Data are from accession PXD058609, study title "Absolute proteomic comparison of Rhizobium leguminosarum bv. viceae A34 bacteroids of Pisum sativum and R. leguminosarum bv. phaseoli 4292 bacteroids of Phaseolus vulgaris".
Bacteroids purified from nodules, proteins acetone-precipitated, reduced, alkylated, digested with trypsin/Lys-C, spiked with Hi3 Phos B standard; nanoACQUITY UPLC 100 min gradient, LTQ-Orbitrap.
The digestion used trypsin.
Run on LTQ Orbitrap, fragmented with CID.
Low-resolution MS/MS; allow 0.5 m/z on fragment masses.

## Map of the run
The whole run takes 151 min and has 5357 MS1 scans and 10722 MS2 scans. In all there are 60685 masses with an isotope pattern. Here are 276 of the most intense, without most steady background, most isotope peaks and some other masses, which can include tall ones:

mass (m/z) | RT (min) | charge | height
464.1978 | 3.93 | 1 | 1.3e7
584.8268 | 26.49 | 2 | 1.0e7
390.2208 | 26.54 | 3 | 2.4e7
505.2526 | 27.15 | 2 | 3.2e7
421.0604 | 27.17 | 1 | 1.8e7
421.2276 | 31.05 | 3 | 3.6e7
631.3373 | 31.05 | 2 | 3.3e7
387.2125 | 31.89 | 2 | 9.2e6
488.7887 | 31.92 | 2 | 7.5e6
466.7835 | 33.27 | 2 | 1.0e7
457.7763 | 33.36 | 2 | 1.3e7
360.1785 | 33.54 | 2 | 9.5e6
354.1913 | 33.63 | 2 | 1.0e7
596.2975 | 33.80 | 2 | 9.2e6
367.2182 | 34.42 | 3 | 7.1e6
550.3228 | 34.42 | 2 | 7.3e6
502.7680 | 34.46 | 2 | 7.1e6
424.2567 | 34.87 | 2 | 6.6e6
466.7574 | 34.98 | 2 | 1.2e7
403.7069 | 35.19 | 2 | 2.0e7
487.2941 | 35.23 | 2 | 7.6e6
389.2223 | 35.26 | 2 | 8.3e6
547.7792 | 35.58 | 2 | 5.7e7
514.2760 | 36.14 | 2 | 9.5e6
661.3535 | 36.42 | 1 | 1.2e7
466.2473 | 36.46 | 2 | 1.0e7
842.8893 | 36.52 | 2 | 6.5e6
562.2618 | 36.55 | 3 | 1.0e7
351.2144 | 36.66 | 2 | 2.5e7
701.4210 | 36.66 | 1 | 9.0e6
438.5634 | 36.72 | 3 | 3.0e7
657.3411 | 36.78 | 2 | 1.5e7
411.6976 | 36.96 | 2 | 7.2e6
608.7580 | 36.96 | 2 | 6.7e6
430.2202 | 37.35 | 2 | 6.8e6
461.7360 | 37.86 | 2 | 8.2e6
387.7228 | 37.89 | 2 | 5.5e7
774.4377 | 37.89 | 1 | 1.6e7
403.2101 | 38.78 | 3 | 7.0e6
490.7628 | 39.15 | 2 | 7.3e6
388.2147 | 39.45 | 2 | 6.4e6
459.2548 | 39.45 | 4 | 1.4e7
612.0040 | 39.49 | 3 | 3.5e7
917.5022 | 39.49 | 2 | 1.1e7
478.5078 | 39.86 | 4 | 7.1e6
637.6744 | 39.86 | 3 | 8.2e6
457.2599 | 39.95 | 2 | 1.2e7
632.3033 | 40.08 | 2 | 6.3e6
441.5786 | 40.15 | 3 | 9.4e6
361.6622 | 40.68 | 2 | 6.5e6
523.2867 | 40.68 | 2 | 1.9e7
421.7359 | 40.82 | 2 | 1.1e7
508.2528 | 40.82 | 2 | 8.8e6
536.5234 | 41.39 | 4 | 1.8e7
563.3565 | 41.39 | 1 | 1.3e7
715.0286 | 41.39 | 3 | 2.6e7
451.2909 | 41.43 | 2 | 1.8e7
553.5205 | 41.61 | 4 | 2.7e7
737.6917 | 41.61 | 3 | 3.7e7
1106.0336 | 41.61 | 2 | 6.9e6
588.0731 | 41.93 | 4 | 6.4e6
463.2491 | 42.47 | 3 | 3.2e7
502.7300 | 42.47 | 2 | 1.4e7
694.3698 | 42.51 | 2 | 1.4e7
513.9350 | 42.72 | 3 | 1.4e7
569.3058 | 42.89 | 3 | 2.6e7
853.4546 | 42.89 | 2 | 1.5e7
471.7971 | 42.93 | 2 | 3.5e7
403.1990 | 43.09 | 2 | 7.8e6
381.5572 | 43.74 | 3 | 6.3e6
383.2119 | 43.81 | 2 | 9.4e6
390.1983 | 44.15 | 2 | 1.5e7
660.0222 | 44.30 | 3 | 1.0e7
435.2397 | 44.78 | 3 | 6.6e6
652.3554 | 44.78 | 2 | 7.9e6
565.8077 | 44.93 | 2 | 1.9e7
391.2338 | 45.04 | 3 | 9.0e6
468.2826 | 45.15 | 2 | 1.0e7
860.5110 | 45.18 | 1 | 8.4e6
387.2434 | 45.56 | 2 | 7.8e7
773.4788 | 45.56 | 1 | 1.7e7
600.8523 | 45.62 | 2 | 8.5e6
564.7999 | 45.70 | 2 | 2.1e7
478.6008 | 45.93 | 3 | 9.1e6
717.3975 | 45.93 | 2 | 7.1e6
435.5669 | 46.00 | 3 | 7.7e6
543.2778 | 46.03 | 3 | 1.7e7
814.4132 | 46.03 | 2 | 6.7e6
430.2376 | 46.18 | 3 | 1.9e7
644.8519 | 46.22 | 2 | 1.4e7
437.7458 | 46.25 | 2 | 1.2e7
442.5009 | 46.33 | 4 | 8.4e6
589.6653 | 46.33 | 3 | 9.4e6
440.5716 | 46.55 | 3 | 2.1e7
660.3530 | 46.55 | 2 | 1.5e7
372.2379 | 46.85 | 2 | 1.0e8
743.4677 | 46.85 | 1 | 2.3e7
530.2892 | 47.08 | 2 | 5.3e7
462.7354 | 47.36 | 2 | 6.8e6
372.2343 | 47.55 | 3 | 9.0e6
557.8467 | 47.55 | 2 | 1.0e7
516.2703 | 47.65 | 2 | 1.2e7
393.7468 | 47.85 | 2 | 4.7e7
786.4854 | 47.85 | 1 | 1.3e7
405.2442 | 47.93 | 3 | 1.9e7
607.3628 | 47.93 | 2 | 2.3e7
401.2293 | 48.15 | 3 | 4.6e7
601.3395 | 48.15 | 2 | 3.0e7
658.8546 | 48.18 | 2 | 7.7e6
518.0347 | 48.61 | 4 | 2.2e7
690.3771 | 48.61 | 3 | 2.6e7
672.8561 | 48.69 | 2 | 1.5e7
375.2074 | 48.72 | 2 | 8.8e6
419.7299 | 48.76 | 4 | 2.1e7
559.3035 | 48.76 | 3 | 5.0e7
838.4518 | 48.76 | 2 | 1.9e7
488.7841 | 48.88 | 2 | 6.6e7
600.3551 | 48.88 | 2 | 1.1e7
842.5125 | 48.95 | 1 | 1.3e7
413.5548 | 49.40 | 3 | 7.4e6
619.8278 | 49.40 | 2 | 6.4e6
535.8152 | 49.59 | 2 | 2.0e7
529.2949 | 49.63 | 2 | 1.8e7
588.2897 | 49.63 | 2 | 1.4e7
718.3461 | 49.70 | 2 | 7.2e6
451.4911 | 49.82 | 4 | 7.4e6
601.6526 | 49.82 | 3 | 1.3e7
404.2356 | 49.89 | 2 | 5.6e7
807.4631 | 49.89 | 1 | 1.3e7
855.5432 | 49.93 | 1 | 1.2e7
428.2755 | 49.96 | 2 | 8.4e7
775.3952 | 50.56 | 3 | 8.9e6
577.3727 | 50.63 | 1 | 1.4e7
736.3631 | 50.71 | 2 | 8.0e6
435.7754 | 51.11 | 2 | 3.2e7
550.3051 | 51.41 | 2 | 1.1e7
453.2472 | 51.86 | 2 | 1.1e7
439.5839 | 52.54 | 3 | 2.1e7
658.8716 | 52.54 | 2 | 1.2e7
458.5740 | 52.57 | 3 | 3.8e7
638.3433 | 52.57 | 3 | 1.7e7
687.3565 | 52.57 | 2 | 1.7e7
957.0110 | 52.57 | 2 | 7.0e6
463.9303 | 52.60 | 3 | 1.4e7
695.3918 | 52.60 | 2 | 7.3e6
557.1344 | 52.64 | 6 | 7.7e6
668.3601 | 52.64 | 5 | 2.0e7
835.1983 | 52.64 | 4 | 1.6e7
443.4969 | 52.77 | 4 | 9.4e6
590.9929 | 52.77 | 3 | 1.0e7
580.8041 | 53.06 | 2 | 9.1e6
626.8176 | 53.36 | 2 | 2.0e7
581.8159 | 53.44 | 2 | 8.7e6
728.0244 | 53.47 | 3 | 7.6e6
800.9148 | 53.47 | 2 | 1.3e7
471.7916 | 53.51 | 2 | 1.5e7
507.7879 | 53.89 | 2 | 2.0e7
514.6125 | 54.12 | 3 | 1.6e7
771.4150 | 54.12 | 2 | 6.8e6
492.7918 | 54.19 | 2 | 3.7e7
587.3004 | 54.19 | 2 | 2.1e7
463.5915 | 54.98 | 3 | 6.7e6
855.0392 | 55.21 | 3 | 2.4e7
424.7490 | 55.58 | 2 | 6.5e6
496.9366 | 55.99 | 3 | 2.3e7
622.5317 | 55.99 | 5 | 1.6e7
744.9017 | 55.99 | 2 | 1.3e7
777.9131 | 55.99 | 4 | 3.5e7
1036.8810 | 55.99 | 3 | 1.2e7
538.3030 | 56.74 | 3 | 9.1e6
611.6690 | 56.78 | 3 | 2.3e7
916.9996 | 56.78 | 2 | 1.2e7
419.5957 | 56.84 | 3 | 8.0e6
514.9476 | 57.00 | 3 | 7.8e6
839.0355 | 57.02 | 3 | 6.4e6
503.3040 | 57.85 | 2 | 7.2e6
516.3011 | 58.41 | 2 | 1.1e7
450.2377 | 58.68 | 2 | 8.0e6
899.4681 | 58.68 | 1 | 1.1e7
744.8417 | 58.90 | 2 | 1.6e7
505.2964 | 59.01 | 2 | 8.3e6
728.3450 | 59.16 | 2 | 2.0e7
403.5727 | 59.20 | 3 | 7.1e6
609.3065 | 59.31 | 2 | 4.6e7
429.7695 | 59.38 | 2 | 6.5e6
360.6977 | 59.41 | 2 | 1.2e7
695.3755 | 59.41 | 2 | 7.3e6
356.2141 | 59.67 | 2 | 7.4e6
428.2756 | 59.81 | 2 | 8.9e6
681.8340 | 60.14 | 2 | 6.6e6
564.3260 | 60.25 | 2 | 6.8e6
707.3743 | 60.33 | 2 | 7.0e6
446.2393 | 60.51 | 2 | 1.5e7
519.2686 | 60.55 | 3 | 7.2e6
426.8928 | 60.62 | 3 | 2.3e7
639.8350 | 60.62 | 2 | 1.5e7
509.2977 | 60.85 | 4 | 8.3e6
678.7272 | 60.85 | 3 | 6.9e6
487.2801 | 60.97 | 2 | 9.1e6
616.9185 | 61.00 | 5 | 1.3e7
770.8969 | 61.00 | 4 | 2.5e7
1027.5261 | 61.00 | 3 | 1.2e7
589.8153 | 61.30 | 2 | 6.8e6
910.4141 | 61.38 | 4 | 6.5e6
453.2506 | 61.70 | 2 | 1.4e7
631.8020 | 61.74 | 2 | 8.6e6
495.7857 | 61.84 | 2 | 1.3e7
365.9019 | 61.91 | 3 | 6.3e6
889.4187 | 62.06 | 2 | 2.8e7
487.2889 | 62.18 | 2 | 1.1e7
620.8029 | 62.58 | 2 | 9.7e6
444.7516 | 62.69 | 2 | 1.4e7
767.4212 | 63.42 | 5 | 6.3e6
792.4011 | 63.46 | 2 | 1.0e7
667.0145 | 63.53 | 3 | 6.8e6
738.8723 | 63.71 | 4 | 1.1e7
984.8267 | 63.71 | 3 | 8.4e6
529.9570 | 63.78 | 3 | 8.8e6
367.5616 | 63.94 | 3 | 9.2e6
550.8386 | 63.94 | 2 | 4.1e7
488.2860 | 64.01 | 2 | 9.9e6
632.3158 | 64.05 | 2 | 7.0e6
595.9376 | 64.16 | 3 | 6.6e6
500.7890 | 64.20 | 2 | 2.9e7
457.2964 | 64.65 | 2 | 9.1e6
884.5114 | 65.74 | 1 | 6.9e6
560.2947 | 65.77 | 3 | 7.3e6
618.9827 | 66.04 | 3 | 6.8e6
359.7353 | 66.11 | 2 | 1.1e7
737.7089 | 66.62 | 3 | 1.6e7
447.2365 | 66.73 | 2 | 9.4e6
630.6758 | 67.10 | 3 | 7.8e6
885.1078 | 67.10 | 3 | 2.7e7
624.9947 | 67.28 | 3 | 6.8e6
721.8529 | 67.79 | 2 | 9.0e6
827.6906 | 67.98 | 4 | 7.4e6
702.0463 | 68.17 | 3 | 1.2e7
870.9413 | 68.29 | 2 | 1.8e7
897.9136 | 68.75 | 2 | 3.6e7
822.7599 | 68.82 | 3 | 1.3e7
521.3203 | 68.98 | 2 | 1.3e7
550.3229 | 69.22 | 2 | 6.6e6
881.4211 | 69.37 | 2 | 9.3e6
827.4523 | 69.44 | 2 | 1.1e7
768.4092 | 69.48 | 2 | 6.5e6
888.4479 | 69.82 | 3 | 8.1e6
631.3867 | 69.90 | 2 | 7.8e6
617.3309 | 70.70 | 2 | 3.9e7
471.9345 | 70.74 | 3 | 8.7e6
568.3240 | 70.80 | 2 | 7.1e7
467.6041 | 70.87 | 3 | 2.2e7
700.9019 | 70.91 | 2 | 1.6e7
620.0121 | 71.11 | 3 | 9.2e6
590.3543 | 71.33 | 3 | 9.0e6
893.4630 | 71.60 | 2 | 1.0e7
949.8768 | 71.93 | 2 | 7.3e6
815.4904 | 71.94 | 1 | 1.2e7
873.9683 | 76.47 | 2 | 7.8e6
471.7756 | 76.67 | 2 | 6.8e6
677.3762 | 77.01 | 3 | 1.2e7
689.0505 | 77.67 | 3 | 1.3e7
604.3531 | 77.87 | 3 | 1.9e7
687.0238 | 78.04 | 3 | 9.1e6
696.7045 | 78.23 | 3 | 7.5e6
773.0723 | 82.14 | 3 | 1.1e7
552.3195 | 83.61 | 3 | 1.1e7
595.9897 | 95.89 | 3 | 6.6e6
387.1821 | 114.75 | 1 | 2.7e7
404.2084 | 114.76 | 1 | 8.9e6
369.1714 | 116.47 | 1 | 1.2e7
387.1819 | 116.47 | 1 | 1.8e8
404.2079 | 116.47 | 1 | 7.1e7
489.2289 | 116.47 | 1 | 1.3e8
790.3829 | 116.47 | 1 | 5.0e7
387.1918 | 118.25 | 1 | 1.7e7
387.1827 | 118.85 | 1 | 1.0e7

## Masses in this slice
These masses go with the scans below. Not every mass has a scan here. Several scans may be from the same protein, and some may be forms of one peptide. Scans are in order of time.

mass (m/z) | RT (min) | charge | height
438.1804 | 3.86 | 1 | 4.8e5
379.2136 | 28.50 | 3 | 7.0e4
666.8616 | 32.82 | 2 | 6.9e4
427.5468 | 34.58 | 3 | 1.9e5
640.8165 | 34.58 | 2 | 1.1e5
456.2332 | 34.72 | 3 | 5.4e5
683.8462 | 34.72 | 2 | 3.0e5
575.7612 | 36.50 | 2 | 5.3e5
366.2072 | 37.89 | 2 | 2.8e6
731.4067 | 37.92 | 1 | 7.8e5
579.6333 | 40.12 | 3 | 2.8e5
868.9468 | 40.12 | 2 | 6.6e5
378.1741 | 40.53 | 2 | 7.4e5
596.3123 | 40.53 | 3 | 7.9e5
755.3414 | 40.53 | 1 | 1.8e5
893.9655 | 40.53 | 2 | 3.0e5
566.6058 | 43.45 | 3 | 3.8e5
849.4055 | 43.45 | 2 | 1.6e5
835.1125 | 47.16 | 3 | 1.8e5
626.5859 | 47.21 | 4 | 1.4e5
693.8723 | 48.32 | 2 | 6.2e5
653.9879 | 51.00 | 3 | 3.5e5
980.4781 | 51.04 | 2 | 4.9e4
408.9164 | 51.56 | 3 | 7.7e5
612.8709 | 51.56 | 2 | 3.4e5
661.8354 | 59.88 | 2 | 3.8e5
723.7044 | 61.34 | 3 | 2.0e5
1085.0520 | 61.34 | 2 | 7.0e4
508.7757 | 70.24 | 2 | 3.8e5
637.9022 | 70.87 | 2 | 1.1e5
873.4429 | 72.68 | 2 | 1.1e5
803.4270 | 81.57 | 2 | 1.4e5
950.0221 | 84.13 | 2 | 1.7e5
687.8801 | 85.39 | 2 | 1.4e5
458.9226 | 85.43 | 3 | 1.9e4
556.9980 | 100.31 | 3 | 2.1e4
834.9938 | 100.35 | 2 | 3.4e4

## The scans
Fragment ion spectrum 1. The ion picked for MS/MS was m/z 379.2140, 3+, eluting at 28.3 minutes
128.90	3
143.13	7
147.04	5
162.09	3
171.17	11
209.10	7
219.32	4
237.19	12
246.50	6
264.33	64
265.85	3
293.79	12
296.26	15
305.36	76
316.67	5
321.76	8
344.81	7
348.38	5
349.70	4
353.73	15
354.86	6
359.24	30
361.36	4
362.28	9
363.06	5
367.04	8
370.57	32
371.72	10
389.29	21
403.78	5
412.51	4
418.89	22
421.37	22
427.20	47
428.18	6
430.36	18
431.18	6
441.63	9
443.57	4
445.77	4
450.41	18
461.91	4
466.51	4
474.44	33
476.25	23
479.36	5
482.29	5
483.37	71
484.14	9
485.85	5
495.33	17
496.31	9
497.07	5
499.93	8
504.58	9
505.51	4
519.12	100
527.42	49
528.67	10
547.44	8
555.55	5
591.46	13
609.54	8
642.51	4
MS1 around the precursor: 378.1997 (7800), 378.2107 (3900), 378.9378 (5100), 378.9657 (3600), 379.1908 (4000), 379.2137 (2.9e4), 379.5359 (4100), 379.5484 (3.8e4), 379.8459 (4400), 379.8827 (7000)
Possible identities:
1. HVEKDPALAR (0.99)
Source protein: Chaperone protein ClpB (clpB, A0A154ILN6)
Peak assignments: b5++ 305.36, y5++ 264.33, y5 527.42, y3 359.24, b4-H2O 476.25, b7++ 389.29, y8++ 450.41, y4 430.36, b6++ 353.73, b5-H2O++ 296.26, b2 237.19, y9++ 499.93, y4 iso1 431.18, y6 642.51

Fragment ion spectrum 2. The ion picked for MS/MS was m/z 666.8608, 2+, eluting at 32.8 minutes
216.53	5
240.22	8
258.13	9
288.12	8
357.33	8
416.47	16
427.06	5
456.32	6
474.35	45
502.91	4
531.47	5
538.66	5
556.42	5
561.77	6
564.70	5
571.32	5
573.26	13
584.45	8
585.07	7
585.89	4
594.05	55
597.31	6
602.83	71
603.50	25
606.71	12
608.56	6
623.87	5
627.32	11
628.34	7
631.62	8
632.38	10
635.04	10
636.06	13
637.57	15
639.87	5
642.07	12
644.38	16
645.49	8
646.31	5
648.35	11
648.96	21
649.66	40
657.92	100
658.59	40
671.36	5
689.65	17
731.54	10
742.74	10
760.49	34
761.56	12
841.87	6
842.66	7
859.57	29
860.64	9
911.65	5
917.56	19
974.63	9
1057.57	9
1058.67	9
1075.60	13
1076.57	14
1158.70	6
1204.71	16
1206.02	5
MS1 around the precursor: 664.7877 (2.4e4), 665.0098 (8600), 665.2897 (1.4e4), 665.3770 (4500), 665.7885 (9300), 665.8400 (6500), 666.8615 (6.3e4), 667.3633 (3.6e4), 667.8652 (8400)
Possible identities:
1. KETDVASADRLK (0.99)
Source protein: Chaperone protein ClpB (clpB, A0A154ILN6)
Peak assignments: precursor-H2O++ 657.92, y11++ 602.83, b11++ or y11-H2O++ 594.05, b4 474.35, y7 760.49, y8 859.57, b9 917.56, y6 689.65, y11 1204.71, y3 416.47, b6 644.38, b5 573.26, y10 1075.60, y7 iso1 761.56, b6-NH3 627.32, b7 731.54, y10-NH3 1058.67, y9 974.63, y8 iso1 860.64, y10-H2O 1057.57, b2 258.13, b6 iso1 645.49, b2-H2O 240.22, y5-H2O 584.45, y8-NH3 842.66, b4-H2O 456.32, a11 1158.70, b5-NH3 556.42, y4 531.47

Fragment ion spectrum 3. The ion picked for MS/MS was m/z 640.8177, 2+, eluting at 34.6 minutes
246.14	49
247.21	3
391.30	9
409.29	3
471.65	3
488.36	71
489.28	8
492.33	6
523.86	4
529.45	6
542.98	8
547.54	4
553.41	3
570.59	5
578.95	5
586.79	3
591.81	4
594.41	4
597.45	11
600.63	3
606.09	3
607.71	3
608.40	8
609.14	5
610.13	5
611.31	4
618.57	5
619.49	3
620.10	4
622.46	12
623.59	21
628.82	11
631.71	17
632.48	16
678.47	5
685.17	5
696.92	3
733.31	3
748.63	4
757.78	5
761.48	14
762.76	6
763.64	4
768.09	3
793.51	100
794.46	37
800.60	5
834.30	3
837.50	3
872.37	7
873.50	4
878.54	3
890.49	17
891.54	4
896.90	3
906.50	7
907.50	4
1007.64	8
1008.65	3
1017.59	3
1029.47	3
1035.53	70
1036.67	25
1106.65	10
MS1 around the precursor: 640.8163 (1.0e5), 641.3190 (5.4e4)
Possible identities:
1. AYREGTDLEAR (0.99)
Source protein: Alcohol dehydrogenase 2 (A4A59_05485, A0A154I7G4)
Peak assignments: b7 793.51, y4 488.36, b9 1035.53, y2 246.14, b7 iso1 794.46, b9 iso1 1036.67, precursor-H2O++ 631.71, y8 890.49, y7 761.48, b10 1106.65, b3 391.30, y4 iso1 489.28, b8 906.50, a4 492.33, b6 678.47, y9++ 523.86, b8 iso1 907.50, y8 iso1 891.54, b9-H2O 1017.59, a8 878.54

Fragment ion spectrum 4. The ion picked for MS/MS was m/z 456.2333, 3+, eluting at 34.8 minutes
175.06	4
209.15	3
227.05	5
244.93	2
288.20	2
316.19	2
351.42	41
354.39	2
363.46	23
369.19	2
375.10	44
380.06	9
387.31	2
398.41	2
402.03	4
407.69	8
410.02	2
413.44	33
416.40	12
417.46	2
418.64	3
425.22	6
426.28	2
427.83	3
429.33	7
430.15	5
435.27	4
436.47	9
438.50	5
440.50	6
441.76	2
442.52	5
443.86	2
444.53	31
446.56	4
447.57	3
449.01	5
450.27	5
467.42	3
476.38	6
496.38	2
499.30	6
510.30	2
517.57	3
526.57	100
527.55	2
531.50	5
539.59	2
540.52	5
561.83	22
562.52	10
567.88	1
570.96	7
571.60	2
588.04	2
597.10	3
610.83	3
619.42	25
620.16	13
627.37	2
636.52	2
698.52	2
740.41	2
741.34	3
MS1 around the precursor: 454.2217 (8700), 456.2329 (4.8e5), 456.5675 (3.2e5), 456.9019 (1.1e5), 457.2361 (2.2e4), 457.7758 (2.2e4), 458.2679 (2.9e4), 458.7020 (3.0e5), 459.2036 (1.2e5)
Possible identities:
1. (ac)-SDAHGVARDQLR (0.99)
Source protein: UPF0335 protein A4A59_14620 (A4A59_14620, A0A154ILD6)
Peak assignments: y9++ 526.57, y10+++ 375.10, y9+++ 351.42, y11+++ 413.44, y11++ 619.42, y10++ 561.83, y3 416.40, y6++ 380.06, y7++ 429.33, y1 175.06, y3 iso1 417.46

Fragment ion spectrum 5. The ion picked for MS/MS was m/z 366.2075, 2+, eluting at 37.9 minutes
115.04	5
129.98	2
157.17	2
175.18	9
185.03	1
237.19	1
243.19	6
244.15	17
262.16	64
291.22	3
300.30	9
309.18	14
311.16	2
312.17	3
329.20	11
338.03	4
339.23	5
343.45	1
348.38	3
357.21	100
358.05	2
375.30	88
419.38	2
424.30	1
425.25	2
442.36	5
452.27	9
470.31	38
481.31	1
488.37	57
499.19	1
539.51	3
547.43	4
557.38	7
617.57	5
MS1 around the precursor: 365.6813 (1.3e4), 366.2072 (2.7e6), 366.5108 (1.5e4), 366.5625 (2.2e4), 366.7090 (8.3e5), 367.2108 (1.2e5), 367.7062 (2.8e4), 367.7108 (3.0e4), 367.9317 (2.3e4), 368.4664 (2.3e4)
Possible identities:
1. GGELLSR (0.90)
Peak assignments: y3 375.30, y2 262.16, y4 488.37, b5 470.31, b3 244.15, y5++ 309.18, y1 175.18, b5-H2O 452.27, y5-H2O++ 300.30, b6 557.38, b2 115.04, b4-H2O 339.23, a5 442.36

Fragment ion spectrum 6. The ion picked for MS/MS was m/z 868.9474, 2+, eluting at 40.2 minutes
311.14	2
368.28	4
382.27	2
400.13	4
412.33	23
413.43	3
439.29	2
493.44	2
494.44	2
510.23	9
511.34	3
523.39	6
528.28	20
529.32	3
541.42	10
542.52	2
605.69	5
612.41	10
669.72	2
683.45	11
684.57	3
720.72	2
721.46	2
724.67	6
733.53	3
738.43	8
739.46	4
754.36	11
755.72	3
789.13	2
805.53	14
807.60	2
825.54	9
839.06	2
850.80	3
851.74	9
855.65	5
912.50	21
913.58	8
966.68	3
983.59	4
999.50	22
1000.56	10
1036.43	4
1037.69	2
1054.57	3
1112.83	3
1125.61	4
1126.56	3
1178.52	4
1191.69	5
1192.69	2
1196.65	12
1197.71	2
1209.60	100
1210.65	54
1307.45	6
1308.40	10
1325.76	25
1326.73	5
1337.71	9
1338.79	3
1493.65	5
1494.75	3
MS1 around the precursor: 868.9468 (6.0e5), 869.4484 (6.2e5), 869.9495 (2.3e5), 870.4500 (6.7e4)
Possible identities:
1. AAEQQPISGTAAAEPAPK (0.99)
Source protein: NADH-quinone oxidoreductase subunit E (GUK36_28685, A0A444IK78)
Peak assignments: y13 1209.60, y13 iso1 1210.65, b14 1325.76, y4 412.33, y11 999.50, y10 912.50, b5 528.28, b13 1196.65, y7 683.45, y8 754.36, y11 iso1 1000.56, y6 612.41, y5 541.42, y14 1337.71, b8 825.54, b5-H2O 510.23, y10 iso1 913.58, b7 738.43, y5-H2O 523.39, b16 1493.65, b14 iso1 1326.73, y9 855.65, y13-H2O 1191.69, b12 1125.61, b4 400.13, b10 983.59, b7 iso1 739.46, b5 iso1 529.32, y14 iso1 1338.79, y4 iso1 413.43, b16 iso1 1494.75, b11 1054.57, y7 iso1 684.57, b12 iso1 1126.56, y15++ 733.53, y5 iso1 542.52, b7-NH3 721.46, b13 iso1 1197.71, b4-H2O 382.27

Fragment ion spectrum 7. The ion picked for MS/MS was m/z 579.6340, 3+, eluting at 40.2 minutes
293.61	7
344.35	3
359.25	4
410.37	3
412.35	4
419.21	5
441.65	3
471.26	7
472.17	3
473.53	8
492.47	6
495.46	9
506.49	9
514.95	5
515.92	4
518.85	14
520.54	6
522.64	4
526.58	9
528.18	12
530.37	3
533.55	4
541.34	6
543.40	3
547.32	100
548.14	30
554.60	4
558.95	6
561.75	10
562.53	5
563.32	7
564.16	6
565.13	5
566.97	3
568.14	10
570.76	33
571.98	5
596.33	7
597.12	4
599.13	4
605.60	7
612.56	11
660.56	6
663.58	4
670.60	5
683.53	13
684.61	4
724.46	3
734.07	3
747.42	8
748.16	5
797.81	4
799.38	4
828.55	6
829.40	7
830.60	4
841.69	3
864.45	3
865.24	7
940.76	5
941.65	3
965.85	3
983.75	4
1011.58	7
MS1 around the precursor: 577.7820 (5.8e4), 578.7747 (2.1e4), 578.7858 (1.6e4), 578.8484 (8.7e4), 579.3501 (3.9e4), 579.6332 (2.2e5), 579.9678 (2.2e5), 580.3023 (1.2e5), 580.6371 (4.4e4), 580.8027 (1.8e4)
The same neutral mass as scan 6, in a different charge state and at about the same time. The peaks in common include scan 6's b10, y4, y5, y6 and y7.
Possible identities:
1. AAEQQPISGTAAAEPAPK (0.90)
Source protein: NADH-quinone oxidoreductase subunit E (GUK36_28685, A0A444IK78)
Peak assignments: b11-H2O++ 518.85, y7 683.53, b11++ or b5 528.18, y6 612.56, y5 541.34, y7 iso1 684.61, b10 983.75, y4 412.35

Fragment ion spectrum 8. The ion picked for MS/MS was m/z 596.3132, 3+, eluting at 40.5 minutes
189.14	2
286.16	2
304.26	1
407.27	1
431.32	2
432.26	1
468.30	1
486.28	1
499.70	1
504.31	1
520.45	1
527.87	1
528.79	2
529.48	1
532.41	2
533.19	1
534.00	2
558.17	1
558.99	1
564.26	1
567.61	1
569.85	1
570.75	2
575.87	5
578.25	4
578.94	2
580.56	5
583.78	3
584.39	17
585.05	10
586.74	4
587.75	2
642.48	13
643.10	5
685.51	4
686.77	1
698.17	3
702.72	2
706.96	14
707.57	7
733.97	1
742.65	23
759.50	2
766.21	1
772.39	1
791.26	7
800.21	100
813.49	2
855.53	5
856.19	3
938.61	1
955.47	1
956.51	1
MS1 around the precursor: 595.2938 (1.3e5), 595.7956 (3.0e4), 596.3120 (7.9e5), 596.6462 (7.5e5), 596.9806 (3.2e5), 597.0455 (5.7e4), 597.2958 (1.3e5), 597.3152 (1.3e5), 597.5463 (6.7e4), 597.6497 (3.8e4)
Possible identities:
1. STDAETNAALKTPATAPK (0.99)
Source protein: NADH-quinone oxidoreductase subunit E (GUK36_28685, A0A444IK78)
Peak assignments: y16++ 800.21, y15++ 742.65, y6 584.39, y14++ 706.96, y7 685.51, y14-H2O++ 698.17

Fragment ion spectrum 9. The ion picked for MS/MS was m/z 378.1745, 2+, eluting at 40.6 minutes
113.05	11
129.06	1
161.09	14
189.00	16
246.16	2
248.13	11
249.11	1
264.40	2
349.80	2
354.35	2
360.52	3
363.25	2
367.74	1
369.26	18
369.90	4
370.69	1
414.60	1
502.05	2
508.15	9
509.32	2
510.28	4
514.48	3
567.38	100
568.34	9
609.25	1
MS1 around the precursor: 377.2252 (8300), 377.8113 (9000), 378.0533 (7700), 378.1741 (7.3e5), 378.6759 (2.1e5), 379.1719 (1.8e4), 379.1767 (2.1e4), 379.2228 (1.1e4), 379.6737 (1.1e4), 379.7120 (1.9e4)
Possible identities:
1. GMGFDTK (0.99)
Source protein: UPF0335 protein A4A59_14620 (A4A59_14620, A0A154ILD6)
Peak assignments: y5 567.38, precursor-H2O++ 369.26, b2 189.00, a2 161.09, y2 248.13, y5 iso1 568.34, b5 508.15, y4 510.28, precursor-NH3++ 369.90, y3 363.25, y6++ 349.80, b5 iso1 509.32, b3 246.16, b6 609.25

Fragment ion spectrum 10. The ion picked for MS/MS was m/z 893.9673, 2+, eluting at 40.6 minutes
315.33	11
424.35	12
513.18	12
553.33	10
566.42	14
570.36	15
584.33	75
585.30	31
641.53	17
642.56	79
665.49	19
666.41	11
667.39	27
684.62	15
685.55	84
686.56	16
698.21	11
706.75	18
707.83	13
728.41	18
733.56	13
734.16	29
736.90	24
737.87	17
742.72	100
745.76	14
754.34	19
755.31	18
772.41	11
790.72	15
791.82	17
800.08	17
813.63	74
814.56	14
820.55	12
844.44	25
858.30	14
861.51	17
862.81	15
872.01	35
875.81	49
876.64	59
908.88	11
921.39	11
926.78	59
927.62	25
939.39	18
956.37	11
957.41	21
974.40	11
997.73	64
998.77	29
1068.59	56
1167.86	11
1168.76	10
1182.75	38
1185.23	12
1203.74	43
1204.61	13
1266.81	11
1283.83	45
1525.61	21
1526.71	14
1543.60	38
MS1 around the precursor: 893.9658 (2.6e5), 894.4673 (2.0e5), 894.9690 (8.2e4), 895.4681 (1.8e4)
Same neutral mass as scan 8, at another charge and at about the same time. Recurring here: scan 8's y6, y7, y15++ and y16++.
Possible identities:
1. STDAETNAALKTPATAPK (0.99)
Source protein: NADH-quinone oxidoreductase subunit E (GUK36_28685, A0A444IK78)
Peak assignments: y15++ 742.72, y7 685.55, y13++ 642.56, y6 584.33, y8 813.63, y10 997.73, y9 926.78, y11 1068.59, y13 1283.83, b12 1203.74, y12 1182.75, y6 iso1 585.30, y10 iso1 998.77, y7-H2O 667.39, y9 iso1 927.62, b9-NH3 844.44, b10-NH3 957.41, y16++ 800.08, b9 861.51, y7 iso1 686.56, y8 iso1 814.56, y6-H2O 566.42, b12 iso1 1204.61, y13-NH3 1266.81, b10 974.40, b8-H2O 772.41, y3 315.33

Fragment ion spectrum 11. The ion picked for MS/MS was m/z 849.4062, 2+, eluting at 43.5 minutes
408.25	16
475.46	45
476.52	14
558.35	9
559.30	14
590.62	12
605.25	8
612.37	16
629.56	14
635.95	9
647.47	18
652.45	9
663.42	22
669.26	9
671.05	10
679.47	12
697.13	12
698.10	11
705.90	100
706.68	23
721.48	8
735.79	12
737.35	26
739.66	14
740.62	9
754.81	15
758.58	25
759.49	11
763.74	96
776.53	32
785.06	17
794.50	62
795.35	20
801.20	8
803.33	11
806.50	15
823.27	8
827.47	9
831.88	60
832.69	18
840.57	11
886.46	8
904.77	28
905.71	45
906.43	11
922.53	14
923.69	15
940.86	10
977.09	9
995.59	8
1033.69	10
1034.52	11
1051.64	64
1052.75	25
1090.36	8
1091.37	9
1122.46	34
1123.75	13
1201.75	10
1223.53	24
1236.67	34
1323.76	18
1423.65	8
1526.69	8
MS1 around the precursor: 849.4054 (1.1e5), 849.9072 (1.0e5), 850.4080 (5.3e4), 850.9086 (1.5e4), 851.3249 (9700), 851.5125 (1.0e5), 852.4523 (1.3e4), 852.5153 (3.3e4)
Possible identities:
1. TADSSNAEQGFDSLKK (0.99)
Source protein: Chaperone protein ClpB (clpB, A0A154ILN6)
Peak assignments: y13++ 705.90, y14++ 763.74, y9 1051.64, y7 794.50, y4 475.46, y11 1236.67, y9 iso1 1052.75, b12 1223.53, y7 iso1 795.35, b7 647.47, y12 1323.76, y4 iso1 476.52, y8 922.53, b6-NH3 559.30, precursor-H2O++ 840.57, b6-H2O 558.35, b14 1423.65, b9-H2O 886.46

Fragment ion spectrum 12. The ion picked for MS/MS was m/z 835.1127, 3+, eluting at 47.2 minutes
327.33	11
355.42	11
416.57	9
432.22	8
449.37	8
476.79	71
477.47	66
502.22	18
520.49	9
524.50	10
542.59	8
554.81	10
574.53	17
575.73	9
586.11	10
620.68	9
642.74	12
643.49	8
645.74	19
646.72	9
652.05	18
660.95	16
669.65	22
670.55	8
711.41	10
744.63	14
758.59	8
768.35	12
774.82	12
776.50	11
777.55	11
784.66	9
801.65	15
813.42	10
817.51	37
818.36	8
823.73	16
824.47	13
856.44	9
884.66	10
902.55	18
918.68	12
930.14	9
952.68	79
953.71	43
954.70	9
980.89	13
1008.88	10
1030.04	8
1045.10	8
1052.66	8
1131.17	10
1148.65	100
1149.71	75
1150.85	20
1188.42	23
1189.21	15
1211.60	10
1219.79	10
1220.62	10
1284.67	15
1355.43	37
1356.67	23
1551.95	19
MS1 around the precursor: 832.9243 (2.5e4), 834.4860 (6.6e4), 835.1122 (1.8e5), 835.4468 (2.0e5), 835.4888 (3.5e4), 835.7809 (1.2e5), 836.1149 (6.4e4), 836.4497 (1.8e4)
Possible identities:
1. KANTETVSAPVDAAPVPPSEAARPK (0.99)
Source protein: NADH-quinone oxidoreductase subunit E (GUK36_28685, A0A444IK78)
Peak assignments: y11 1148.65, y9 952.68, y11 iso1 1149.71, y9++ 476.79, y9 iso1 953.71, y24++ 1188.42, b14-H2O++ 669.65, b16 1551.95, b9 902.55, b13 1284.67, y16++ 801.65, y20++ 980.89, b16++ 776.50, b8-H2O 813.42, y5-H2O 524.50, y12 1219.79, y19++ 930.14, b8++ 416.57, y19+++ 620.68, y5 542.59, y21++ 1045.10, b22++ 1052.66, y7 758.59

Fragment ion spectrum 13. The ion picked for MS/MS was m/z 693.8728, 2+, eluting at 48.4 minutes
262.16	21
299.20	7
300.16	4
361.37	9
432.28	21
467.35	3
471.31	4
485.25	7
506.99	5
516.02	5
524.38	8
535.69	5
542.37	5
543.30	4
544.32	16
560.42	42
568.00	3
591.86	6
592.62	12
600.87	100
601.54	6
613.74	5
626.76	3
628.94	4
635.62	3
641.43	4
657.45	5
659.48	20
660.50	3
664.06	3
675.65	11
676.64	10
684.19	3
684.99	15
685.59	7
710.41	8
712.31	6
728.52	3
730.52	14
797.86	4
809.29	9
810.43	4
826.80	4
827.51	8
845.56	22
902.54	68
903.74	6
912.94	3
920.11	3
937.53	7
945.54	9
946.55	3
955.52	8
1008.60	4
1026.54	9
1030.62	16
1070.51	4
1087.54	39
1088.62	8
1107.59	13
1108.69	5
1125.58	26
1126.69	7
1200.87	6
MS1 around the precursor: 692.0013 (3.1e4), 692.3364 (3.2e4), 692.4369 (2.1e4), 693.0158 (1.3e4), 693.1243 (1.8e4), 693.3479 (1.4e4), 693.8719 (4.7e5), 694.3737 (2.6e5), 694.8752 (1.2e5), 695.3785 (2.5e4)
Possible identities:
1. SVIGQGDAVQAVSR (0.99)
Source protein: Chaperone protein ClpB (clpB, A0A154ILN6)
Peak assignments: y12++ 600.87, y9 902.54, y5 560.42, y11 1087.54, b12 1125.58, y8 845.56, y4 432.28, y2 262.16, y6 659.48, y11++ 544.32, y10 1030.62, precursor-H2O++ 684.99, y7 730.52, b12-H2O 1107.59, y3 361.37, b11 1026.54, b9 827.51, b10 955.52, b8-H2O 710.41, b6-H2O 524.38, y11 iso1 1088.62, b5 485.25, b12 iso1 1126.69, b10-H2O 937.53, b7 657.45, y10++ 516.02, b11-H2O 1008.60, y11-NH3 1070.51, b5-H2O 467.35, y6 iso1 660.50, b8 728.52

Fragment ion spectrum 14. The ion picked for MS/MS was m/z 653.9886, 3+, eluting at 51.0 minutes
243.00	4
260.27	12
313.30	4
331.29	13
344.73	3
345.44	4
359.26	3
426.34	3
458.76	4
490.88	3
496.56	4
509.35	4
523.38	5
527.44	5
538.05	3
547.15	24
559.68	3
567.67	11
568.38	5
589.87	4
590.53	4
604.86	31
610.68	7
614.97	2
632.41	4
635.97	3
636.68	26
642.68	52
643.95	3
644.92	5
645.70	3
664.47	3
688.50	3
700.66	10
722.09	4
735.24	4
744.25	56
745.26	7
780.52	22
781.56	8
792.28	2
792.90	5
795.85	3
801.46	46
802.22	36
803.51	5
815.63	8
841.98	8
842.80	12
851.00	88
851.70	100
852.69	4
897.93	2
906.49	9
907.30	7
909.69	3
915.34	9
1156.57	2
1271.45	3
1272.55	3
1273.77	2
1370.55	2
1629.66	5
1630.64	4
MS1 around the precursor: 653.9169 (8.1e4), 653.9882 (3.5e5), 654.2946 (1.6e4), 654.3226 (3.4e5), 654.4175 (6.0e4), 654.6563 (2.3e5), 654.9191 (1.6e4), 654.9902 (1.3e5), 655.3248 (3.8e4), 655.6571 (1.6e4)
Possible identities:
1. MQVDSKPEELDELDRR (0.99)
Source protein: Chaperone protein ClpB (clpB, A0A154ILN6)
Peak assignments: y14++ 851.00, y12++ 744.25, y13++ 801.46, y10++ or b11++ 636.68, y2 331.29, b2 260.27, y14-NH3++ 842.80, y14+++ 567.67, y11++ 700.66, b8 or y15++ 915.34, b14++ 815.63, y14-H2O++ 841.98, b14 1629.66, y6 803.51, y2-H2O 313.30, b2-NH3 243.00, b14 iso1 1630.64, b3 359.26, b11 1272.55, y5++ 344.73, y5 688.50, y10 1271.45, y9-H2O 1156.57

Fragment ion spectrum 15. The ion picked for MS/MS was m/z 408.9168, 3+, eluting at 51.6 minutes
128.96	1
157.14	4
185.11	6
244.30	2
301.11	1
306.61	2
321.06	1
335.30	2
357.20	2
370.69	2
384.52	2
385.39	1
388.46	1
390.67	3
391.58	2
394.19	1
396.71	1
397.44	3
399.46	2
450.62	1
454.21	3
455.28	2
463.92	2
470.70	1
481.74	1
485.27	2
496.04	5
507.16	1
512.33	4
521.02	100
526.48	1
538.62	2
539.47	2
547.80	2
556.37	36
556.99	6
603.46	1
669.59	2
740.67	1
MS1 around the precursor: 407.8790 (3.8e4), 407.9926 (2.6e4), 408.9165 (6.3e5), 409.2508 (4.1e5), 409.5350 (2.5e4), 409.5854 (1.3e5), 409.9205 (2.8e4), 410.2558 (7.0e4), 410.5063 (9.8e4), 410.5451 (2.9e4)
Possible identities:
1. LANDAALAKLPK (0.99)
Source protein: Chaperone protein ClpB (clpB, A0A154ILN6)
Peak assignments: y10++ 521.02, y5 or y11++ 556.37, b2 185.11, a2 157.14, y6 669.59, y9++ 463.92, y3 357.20

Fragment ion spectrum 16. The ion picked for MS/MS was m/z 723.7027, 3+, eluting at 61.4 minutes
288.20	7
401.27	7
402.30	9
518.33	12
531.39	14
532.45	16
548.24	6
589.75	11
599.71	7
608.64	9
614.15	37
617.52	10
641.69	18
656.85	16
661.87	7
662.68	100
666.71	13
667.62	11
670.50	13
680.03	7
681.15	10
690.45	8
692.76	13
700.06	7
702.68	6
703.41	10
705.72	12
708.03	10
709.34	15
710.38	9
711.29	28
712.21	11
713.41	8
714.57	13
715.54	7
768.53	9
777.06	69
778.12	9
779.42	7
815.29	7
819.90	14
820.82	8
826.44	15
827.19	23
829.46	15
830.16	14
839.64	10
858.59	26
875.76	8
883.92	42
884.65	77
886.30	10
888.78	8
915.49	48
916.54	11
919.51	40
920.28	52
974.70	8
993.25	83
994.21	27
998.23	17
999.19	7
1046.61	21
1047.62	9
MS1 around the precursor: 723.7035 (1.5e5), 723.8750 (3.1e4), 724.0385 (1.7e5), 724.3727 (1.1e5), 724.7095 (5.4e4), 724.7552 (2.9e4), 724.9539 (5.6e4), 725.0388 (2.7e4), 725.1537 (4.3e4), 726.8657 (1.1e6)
Possible identities:
1. AIFADVDPNPNEKNLEAGVR (0.99)
Source protein: Alcohol dehydrogenase 2 (A4A59_05485, A0A154I7G4)
Peak assignments: y18+++ 662.68, y18++ 993.25, b16++ 884.65, y14++ 777.06, b17++ 920.28, y16++ 883.92, y17++ 919.51, y11++ 614.15, b19++ 998.23, b8 829.46, y15++ 826.44, b15++ 819.90, y5 531.39, b5 518.33, y16+++ 589.75, b6 617.52, y4 402.30, y12-H2O++ 661.87

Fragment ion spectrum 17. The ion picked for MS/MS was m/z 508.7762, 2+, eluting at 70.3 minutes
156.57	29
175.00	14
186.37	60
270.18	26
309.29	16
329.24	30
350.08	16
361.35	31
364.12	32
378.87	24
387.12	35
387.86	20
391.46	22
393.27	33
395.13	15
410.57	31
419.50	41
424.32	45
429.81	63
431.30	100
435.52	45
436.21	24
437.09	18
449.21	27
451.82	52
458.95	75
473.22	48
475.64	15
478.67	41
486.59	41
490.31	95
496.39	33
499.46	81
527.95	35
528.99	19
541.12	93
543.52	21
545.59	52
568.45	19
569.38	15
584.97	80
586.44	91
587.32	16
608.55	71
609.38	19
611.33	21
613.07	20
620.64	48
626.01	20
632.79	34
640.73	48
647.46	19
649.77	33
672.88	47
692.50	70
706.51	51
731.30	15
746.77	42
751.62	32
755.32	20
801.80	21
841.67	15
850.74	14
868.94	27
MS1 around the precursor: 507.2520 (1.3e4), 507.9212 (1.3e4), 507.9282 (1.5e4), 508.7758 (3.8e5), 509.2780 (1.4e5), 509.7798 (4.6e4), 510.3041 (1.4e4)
Possible identities: unidentified

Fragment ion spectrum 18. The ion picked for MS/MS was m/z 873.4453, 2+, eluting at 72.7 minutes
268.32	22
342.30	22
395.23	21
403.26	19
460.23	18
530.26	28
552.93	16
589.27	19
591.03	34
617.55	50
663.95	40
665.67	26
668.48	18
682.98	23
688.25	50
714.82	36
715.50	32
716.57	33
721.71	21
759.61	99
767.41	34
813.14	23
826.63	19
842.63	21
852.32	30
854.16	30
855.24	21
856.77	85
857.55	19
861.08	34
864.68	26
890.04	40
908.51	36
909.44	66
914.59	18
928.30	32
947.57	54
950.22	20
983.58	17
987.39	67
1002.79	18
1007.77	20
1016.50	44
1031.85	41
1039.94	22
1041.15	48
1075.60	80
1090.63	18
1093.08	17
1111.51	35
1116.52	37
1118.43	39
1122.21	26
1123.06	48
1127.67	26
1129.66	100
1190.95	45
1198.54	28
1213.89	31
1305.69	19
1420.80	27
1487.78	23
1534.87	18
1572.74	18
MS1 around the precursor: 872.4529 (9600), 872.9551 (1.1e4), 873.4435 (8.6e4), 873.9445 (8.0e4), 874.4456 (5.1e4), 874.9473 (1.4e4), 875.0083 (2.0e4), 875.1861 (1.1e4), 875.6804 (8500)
Possible identities:
1. VLLDDDQGMAASLIER (0.50)
2. VLLDDDQGMAASLLER (0.50)
These differ only by I and L, which have the same mass.
Source protein: Chaperone protein ClpB (clpB, A0A154ILN6)
Peak assignments (first sequence): b11 1129.66, y7 759.61, y10 1075.60, b9 987.39, y9 947.57, y5 617.55, y6 688.25, y11 1190.95, b11-H2O 1111.51, y14++ 767.41, b12-H2O 1198.54, y4 530.26, y13 1420.80, precursor-H2O++ 864.68, y12 1305.69

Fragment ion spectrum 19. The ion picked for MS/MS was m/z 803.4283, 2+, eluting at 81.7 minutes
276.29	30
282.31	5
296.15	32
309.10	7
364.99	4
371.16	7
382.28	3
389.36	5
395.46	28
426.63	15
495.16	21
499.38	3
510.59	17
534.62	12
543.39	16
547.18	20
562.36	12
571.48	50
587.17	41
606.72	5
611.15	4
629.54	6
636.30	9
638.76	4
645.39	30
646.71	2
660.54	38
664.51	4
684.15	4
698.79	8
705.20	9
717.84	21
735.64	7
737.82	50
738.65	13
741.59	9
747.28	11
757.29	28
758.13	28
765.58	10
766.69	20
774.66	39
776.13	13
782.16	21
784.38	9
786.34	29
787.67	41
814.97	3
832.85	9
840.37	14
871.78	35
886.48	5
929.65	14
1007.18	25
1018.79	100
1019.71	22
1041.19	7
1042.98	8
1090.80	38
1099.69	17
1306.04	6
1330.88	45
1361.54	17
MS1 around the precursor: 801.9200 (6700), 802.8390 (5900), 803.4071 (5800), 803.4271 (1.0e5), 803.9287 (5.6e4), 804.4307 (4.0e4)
Possible identities:
1. LMGNTAFNPISALTR (0.80)
Source protein: 2-dehydropantoate 2-reductase (DLJ82_0138, A0A2Z4Y9Z9), if the peptide is right
Peak assignments: y9 1018.79, b6-NH3 571.48, b13 1330.88, y11-H2O++ 587.17, y6 660.54, y8 871.78, y2 276.29, y9 iso1 1019.71, b9-NH3 929.65, y14++ 747.28, b7 735.64, y3 389.36, b5-H2O 499.38

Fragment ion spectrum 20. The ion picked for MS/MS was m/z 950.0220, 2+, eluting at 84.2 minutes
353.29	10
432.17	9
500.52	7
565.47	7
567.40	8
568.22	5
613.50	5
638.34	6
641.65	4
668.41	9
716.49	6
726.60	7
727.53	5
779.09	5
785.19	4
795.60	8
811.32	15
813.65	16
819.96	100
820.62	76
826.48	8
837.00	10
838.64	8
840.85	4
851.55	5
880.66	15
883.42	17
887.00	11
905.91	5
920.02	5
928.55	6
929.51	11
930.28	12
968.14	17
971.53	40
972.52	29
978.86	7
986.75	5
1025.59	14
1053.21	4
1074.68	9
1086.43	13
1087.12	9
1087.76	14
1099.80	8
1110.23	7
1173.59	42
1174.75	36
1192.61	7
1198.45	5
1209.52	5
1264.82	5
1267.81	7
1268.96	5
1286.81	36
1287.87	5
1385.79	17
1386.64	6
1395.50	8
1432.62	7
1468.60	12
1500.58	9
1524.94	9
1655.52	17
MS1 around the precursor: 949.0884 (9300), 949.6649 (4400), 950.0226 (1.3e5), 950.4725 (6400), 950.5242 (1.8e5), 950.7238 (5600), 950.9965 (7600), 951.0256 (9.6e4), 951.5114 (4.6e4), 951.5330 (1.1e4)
Possible identities:
1. FLPGVVISDPELTVGMPK (0.99)
Source protein: Alcohol dehydrogenase 2 (A4A59_05485, A0A154I7G4)
Peak assignments: y16++ 819.96, y11 1173.59, y9 971.53, y11 iso1 1174.75, y12 1286.81, y9 iso1 972.52, y13 1385.79, b8 813.65, b10 1025.59, y10 1086.43, b15 1524.94, y4 432.17, b8-H2O 795.60, b7 726.60, b12 1267.81, y13 iso1 1386.64, b9 928.55, b12 iso1 1268.96, b6 613.50, y12 iso1 1287.87

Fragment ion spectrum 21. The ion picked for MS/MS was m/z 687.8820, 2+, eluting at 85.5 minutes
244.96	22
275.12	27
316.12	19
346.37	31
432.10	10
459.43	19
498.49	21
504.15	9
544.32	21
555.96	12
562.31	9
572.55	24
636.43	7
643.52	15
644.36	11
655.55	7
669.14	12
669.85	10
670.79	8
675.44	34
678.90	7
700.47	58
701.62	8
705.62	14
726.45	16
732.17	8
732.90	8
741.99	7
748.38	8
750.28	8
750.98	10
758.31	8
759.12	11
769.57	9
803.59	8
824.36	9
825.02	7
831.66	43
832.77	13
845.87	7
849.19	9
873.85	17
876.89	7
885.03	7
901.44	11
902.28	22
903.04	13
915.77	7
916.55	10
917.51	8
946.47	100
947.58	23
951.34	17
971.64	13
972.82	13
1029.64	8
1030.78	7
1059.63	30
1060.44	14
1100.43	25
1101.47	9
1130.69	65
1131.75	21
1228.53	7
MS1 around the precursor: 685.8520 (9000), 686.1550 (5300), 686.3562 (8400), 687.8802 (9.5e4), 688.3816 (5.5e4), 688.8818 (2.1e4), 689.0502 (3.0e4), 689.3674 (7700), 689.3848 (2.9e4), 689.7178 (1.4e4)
Possible identities:
1. LMALDMGALIAGAK (0.99)
Source protein: Chaperone protein ClpB (clpB, A0A154ILN6)
Peak assignments: y10 946.47, y12 1130.69, y8 700.47, y9 831.66, b6 675.44, y4 346.37, y11 1059.63, y3 275.12, b11 1100.43, y6 572.55, y10 iso1 947.58, b2 244.96, y12 iso1 1131.75, b5 544.32, b3 316.12, y5 459.43, y7 643.52, y11 iso1 1060.44, y9 iso1 832.77, b9 916.55, b11 iso1 1101.47, y8 iso1 701.62, b7 732.17, b10 1029.64, b8 803.59, b9 iso1 917.51, b13 1228.53, precursor-H2O++ 678.90

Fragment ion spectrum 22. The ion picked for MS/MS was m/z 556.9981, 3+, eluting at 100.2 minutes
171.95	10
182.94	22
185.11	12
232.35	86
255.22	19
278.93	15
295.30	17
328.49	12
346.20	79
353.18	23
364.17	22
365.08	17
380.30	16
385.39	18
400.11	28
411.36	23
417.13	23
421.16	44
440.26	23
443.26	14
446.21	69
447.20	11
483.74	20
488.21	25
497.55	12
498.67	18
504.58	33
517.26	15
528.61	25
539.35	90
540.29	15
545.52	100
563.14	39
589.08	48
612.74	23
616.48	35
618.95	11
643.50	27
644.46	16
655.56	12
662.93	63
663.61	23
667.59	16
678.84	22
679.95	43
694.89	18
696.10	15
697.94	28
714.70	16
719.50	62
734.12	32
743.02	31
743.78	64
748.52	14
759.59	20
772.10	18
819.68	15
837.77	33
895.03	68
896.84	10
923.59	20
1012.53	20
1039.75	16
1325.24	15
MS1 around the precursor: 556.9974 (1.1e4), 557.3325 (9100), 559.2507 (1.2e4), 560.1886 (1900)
Possible identities:
1. ALEITPLVGMVVTLGR (0.99)
Source protein: 2-dehydropantoate 2-reductase (DLJ82_0138, A0A2Z4Y9Z9)
Peak assignments: y5 545.52, y2 232.35, y4 446.21, b13++ 662.93, b14++ 719.50, b11++ 563.14, b10-H2O++ 504.58, b8 837.77, y14++ 743.02, b5 528.61, b12++ 612.74, y8++ 417.13, y13++ 678.84, b8-H2O 819.68, b2 185.11, y4 iso1 447.20

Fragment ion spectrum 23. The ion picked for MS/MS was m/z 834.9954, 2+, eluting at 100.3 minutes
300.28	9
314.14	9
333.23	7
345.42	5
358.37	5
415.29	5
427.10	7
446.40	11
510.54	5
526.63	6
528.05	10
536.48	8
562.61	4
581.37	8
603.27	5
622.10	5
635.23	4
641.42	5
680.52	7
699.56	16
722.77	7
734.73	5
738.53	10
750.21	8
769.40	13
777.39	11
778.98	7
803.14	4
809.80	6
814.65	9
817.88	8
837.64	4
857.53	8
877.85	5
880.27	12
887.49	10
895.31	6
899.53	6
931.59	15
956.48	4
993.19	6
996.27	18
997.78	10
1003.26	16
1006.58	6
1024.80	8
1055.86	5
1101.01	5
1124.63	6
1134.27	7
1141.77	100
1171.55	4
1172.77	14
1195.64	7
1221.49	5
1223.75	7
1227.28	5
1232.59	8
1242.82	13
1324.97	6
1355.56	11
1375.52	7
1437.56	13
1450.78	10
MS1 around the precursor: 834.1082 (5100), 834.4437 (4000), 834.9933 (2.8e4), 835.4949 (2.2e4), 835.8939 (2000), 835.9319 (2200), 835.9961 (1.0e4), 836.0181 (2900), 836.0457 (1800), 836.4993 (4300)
Possible identities:
1. ALEITPLVGMVVTLGR (0.99)
Source protein: 2-dehydropantoate 2-reductase (DLJ82_0138, A0A2Z4Y9Z9)
Peak assignments: y11 1141.77, y9 931.59, y12 1242.82, y4 446.40, b7 738.53, b3 314.14, y8-H2O 814.65, b12 1223.75, b13 1324.97, y12++ 622.10, y3 345.42, b8 837.64

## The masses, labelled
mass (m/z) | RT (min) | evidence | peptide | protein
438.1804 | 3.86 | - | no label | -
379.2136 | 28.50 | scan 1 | HVEKDPALAR | clpB
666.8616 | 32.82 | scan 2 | KETDVASADRLK | clpB
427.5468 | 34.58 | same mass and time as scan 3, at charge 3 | AYREGTDLEAR | Alcohol dehydrogenase 2 (A0A154I7G4)
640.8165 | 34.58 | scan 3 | AYREGTDLEAR | Alcohol dehydrogenase 2 (A0A154I7G4)
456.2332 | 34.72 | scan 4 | (ac)-SDAHGVARDQLR | UPF0335 protein A4A59_14620 (A0A154ILD6)
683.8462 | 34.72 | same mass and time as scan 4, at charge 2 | (ac)-SDAHGVARDQLR | UPF0335 protein A4A59_14620 (A0A154ILD6)
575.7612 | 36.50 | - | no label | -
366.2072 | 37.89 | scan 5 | GGELLSR | -
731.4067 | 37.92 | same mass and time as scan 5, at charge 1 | GGELLSR | -
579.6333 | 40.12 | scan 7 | AAEQQPISGTAAAEPAPK | NADH-quinone oxidoreductase subunit E (A0A444IK78)
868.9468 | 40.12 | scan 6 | AAEQQPISGTAAAEPAPK | NADH-quinone oxidoreductase subunit E (A0A444IK78)
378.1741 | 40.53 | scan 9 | GMGFDTK | UPF0335 protein A4A59_14620 (A0A154ILD6)
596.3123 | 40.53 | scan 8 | STDAETNAALKTPATAPK | NADH-quinone oxidoreductase subunit E (A0A444IK78)
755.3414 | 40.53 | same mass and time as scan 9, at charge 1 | GMGFDTK | UPF0335 protein A4A59_14620 (A0A154ILD6)
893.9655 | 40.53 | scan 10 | STDAETNAALKTPATAPK | NADH-quinone oxidoreductase subunit E (A0A444IK78)
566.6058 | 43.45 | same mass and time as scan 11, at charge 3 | TADSSNAEQGFDSLKK | clpB
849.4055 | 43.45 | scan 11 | TADSSNAEQGFDSLKK | clpB
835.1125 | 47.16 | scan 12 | KANTETVSAPVDAAPVPPSEAARPK | NADH-quinone oxidoreductase subunit E (A0A444IK78)
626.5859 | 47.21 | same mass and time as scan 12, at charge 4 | KANTETVSAPVDAAPVPPSEAARPK | NADH-quinone oxidoreductase subunit E (A0A444IK78)
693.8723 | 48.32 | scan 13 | SVIGQGDAVQAVSR | clpB
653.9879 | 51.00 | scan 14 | MQVDSKPEELDELDRR | clpB
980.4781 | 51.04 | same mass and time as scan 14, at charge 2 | MQVDSKPEELDELDRR | clpB
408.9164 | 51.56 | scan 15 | LANDAALAKLPK | clpB
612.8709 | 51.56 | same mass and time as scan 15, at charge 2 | LANDAALAKLPK | clpB
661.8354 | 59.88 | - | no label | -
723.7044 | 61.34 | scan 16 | AIFADVDPNPNEKNLEAGVR | Alcohol dehydrogenase 2 (A0A154I7G4)
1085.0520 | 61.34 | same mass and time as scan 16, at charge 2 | AIFADVDPNPNEKNLEAGVR | Alcohol dehydrogenase 2 (A0A154I7G4)
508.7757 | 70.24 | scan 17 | no label | -
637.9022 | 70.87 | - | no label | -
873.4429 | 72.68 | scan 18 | VLLDDDQGMAASLIER (I or L uncertain) | clpB
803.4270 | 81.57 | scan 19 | LMGNTAFNPISALTR (uncertain) | 2-dehydropantoate 2-reductase (A0A2Z4Y9Z9), if the peptide is right
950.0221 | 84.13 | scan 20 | FLPGVVISDPELTVGMPK | Alcohol dehydrogenase 2 (A0A154I7G4)
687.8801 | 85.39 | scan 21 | LMALDMGALIAGAK | clpB
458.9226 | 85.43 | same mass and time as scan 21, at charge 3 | LMALDMGALIAGAK | clpB
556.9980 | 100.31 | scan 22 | ALEITPLVGMVVTLGR | 2-dehydropantoate 2-reductase (A0A2Z4Y9Z9)
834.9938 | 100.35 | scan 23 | ALEITPLVGMVVTLGR | 2-dehydropantoate 2-reductase (A0A2Z4Y9Z9)

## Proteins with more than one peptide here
- Scans 1, 2, 11, 13, 14, 15, 18 and 21: 8 peptides of Chaperone protein ClpB (clpB, A0A154ILN6). These scans cover residues 37-52, 62-73, 149-164, 238-251, 323-332, 404-419, 432-443 and 570-583 of its 866 residues.
- Scans 3, 16 and 20: 3 peptides of Alcohol dehydrogenase 2 (A4A59_05485, A0A154I7G4). These scans cover residues 66-85, 176-193 and 238-248 of its 383 residues.
- Scans 4 and 9: 2 peptides of UPF0335 protein A4A59_14620 (A4A59_14620, A0A154ILD6). These scans cover residues 2-13 and 42-48 of its 87 residues.
- Scans 6, 7, 8, 10 and 12: 3 peptides of NADH-quinone oxidoreductase subunit E (GUK36_28685, A0A444IK78). These scans cover residues 213-255 and 263-280 of its 388 residues.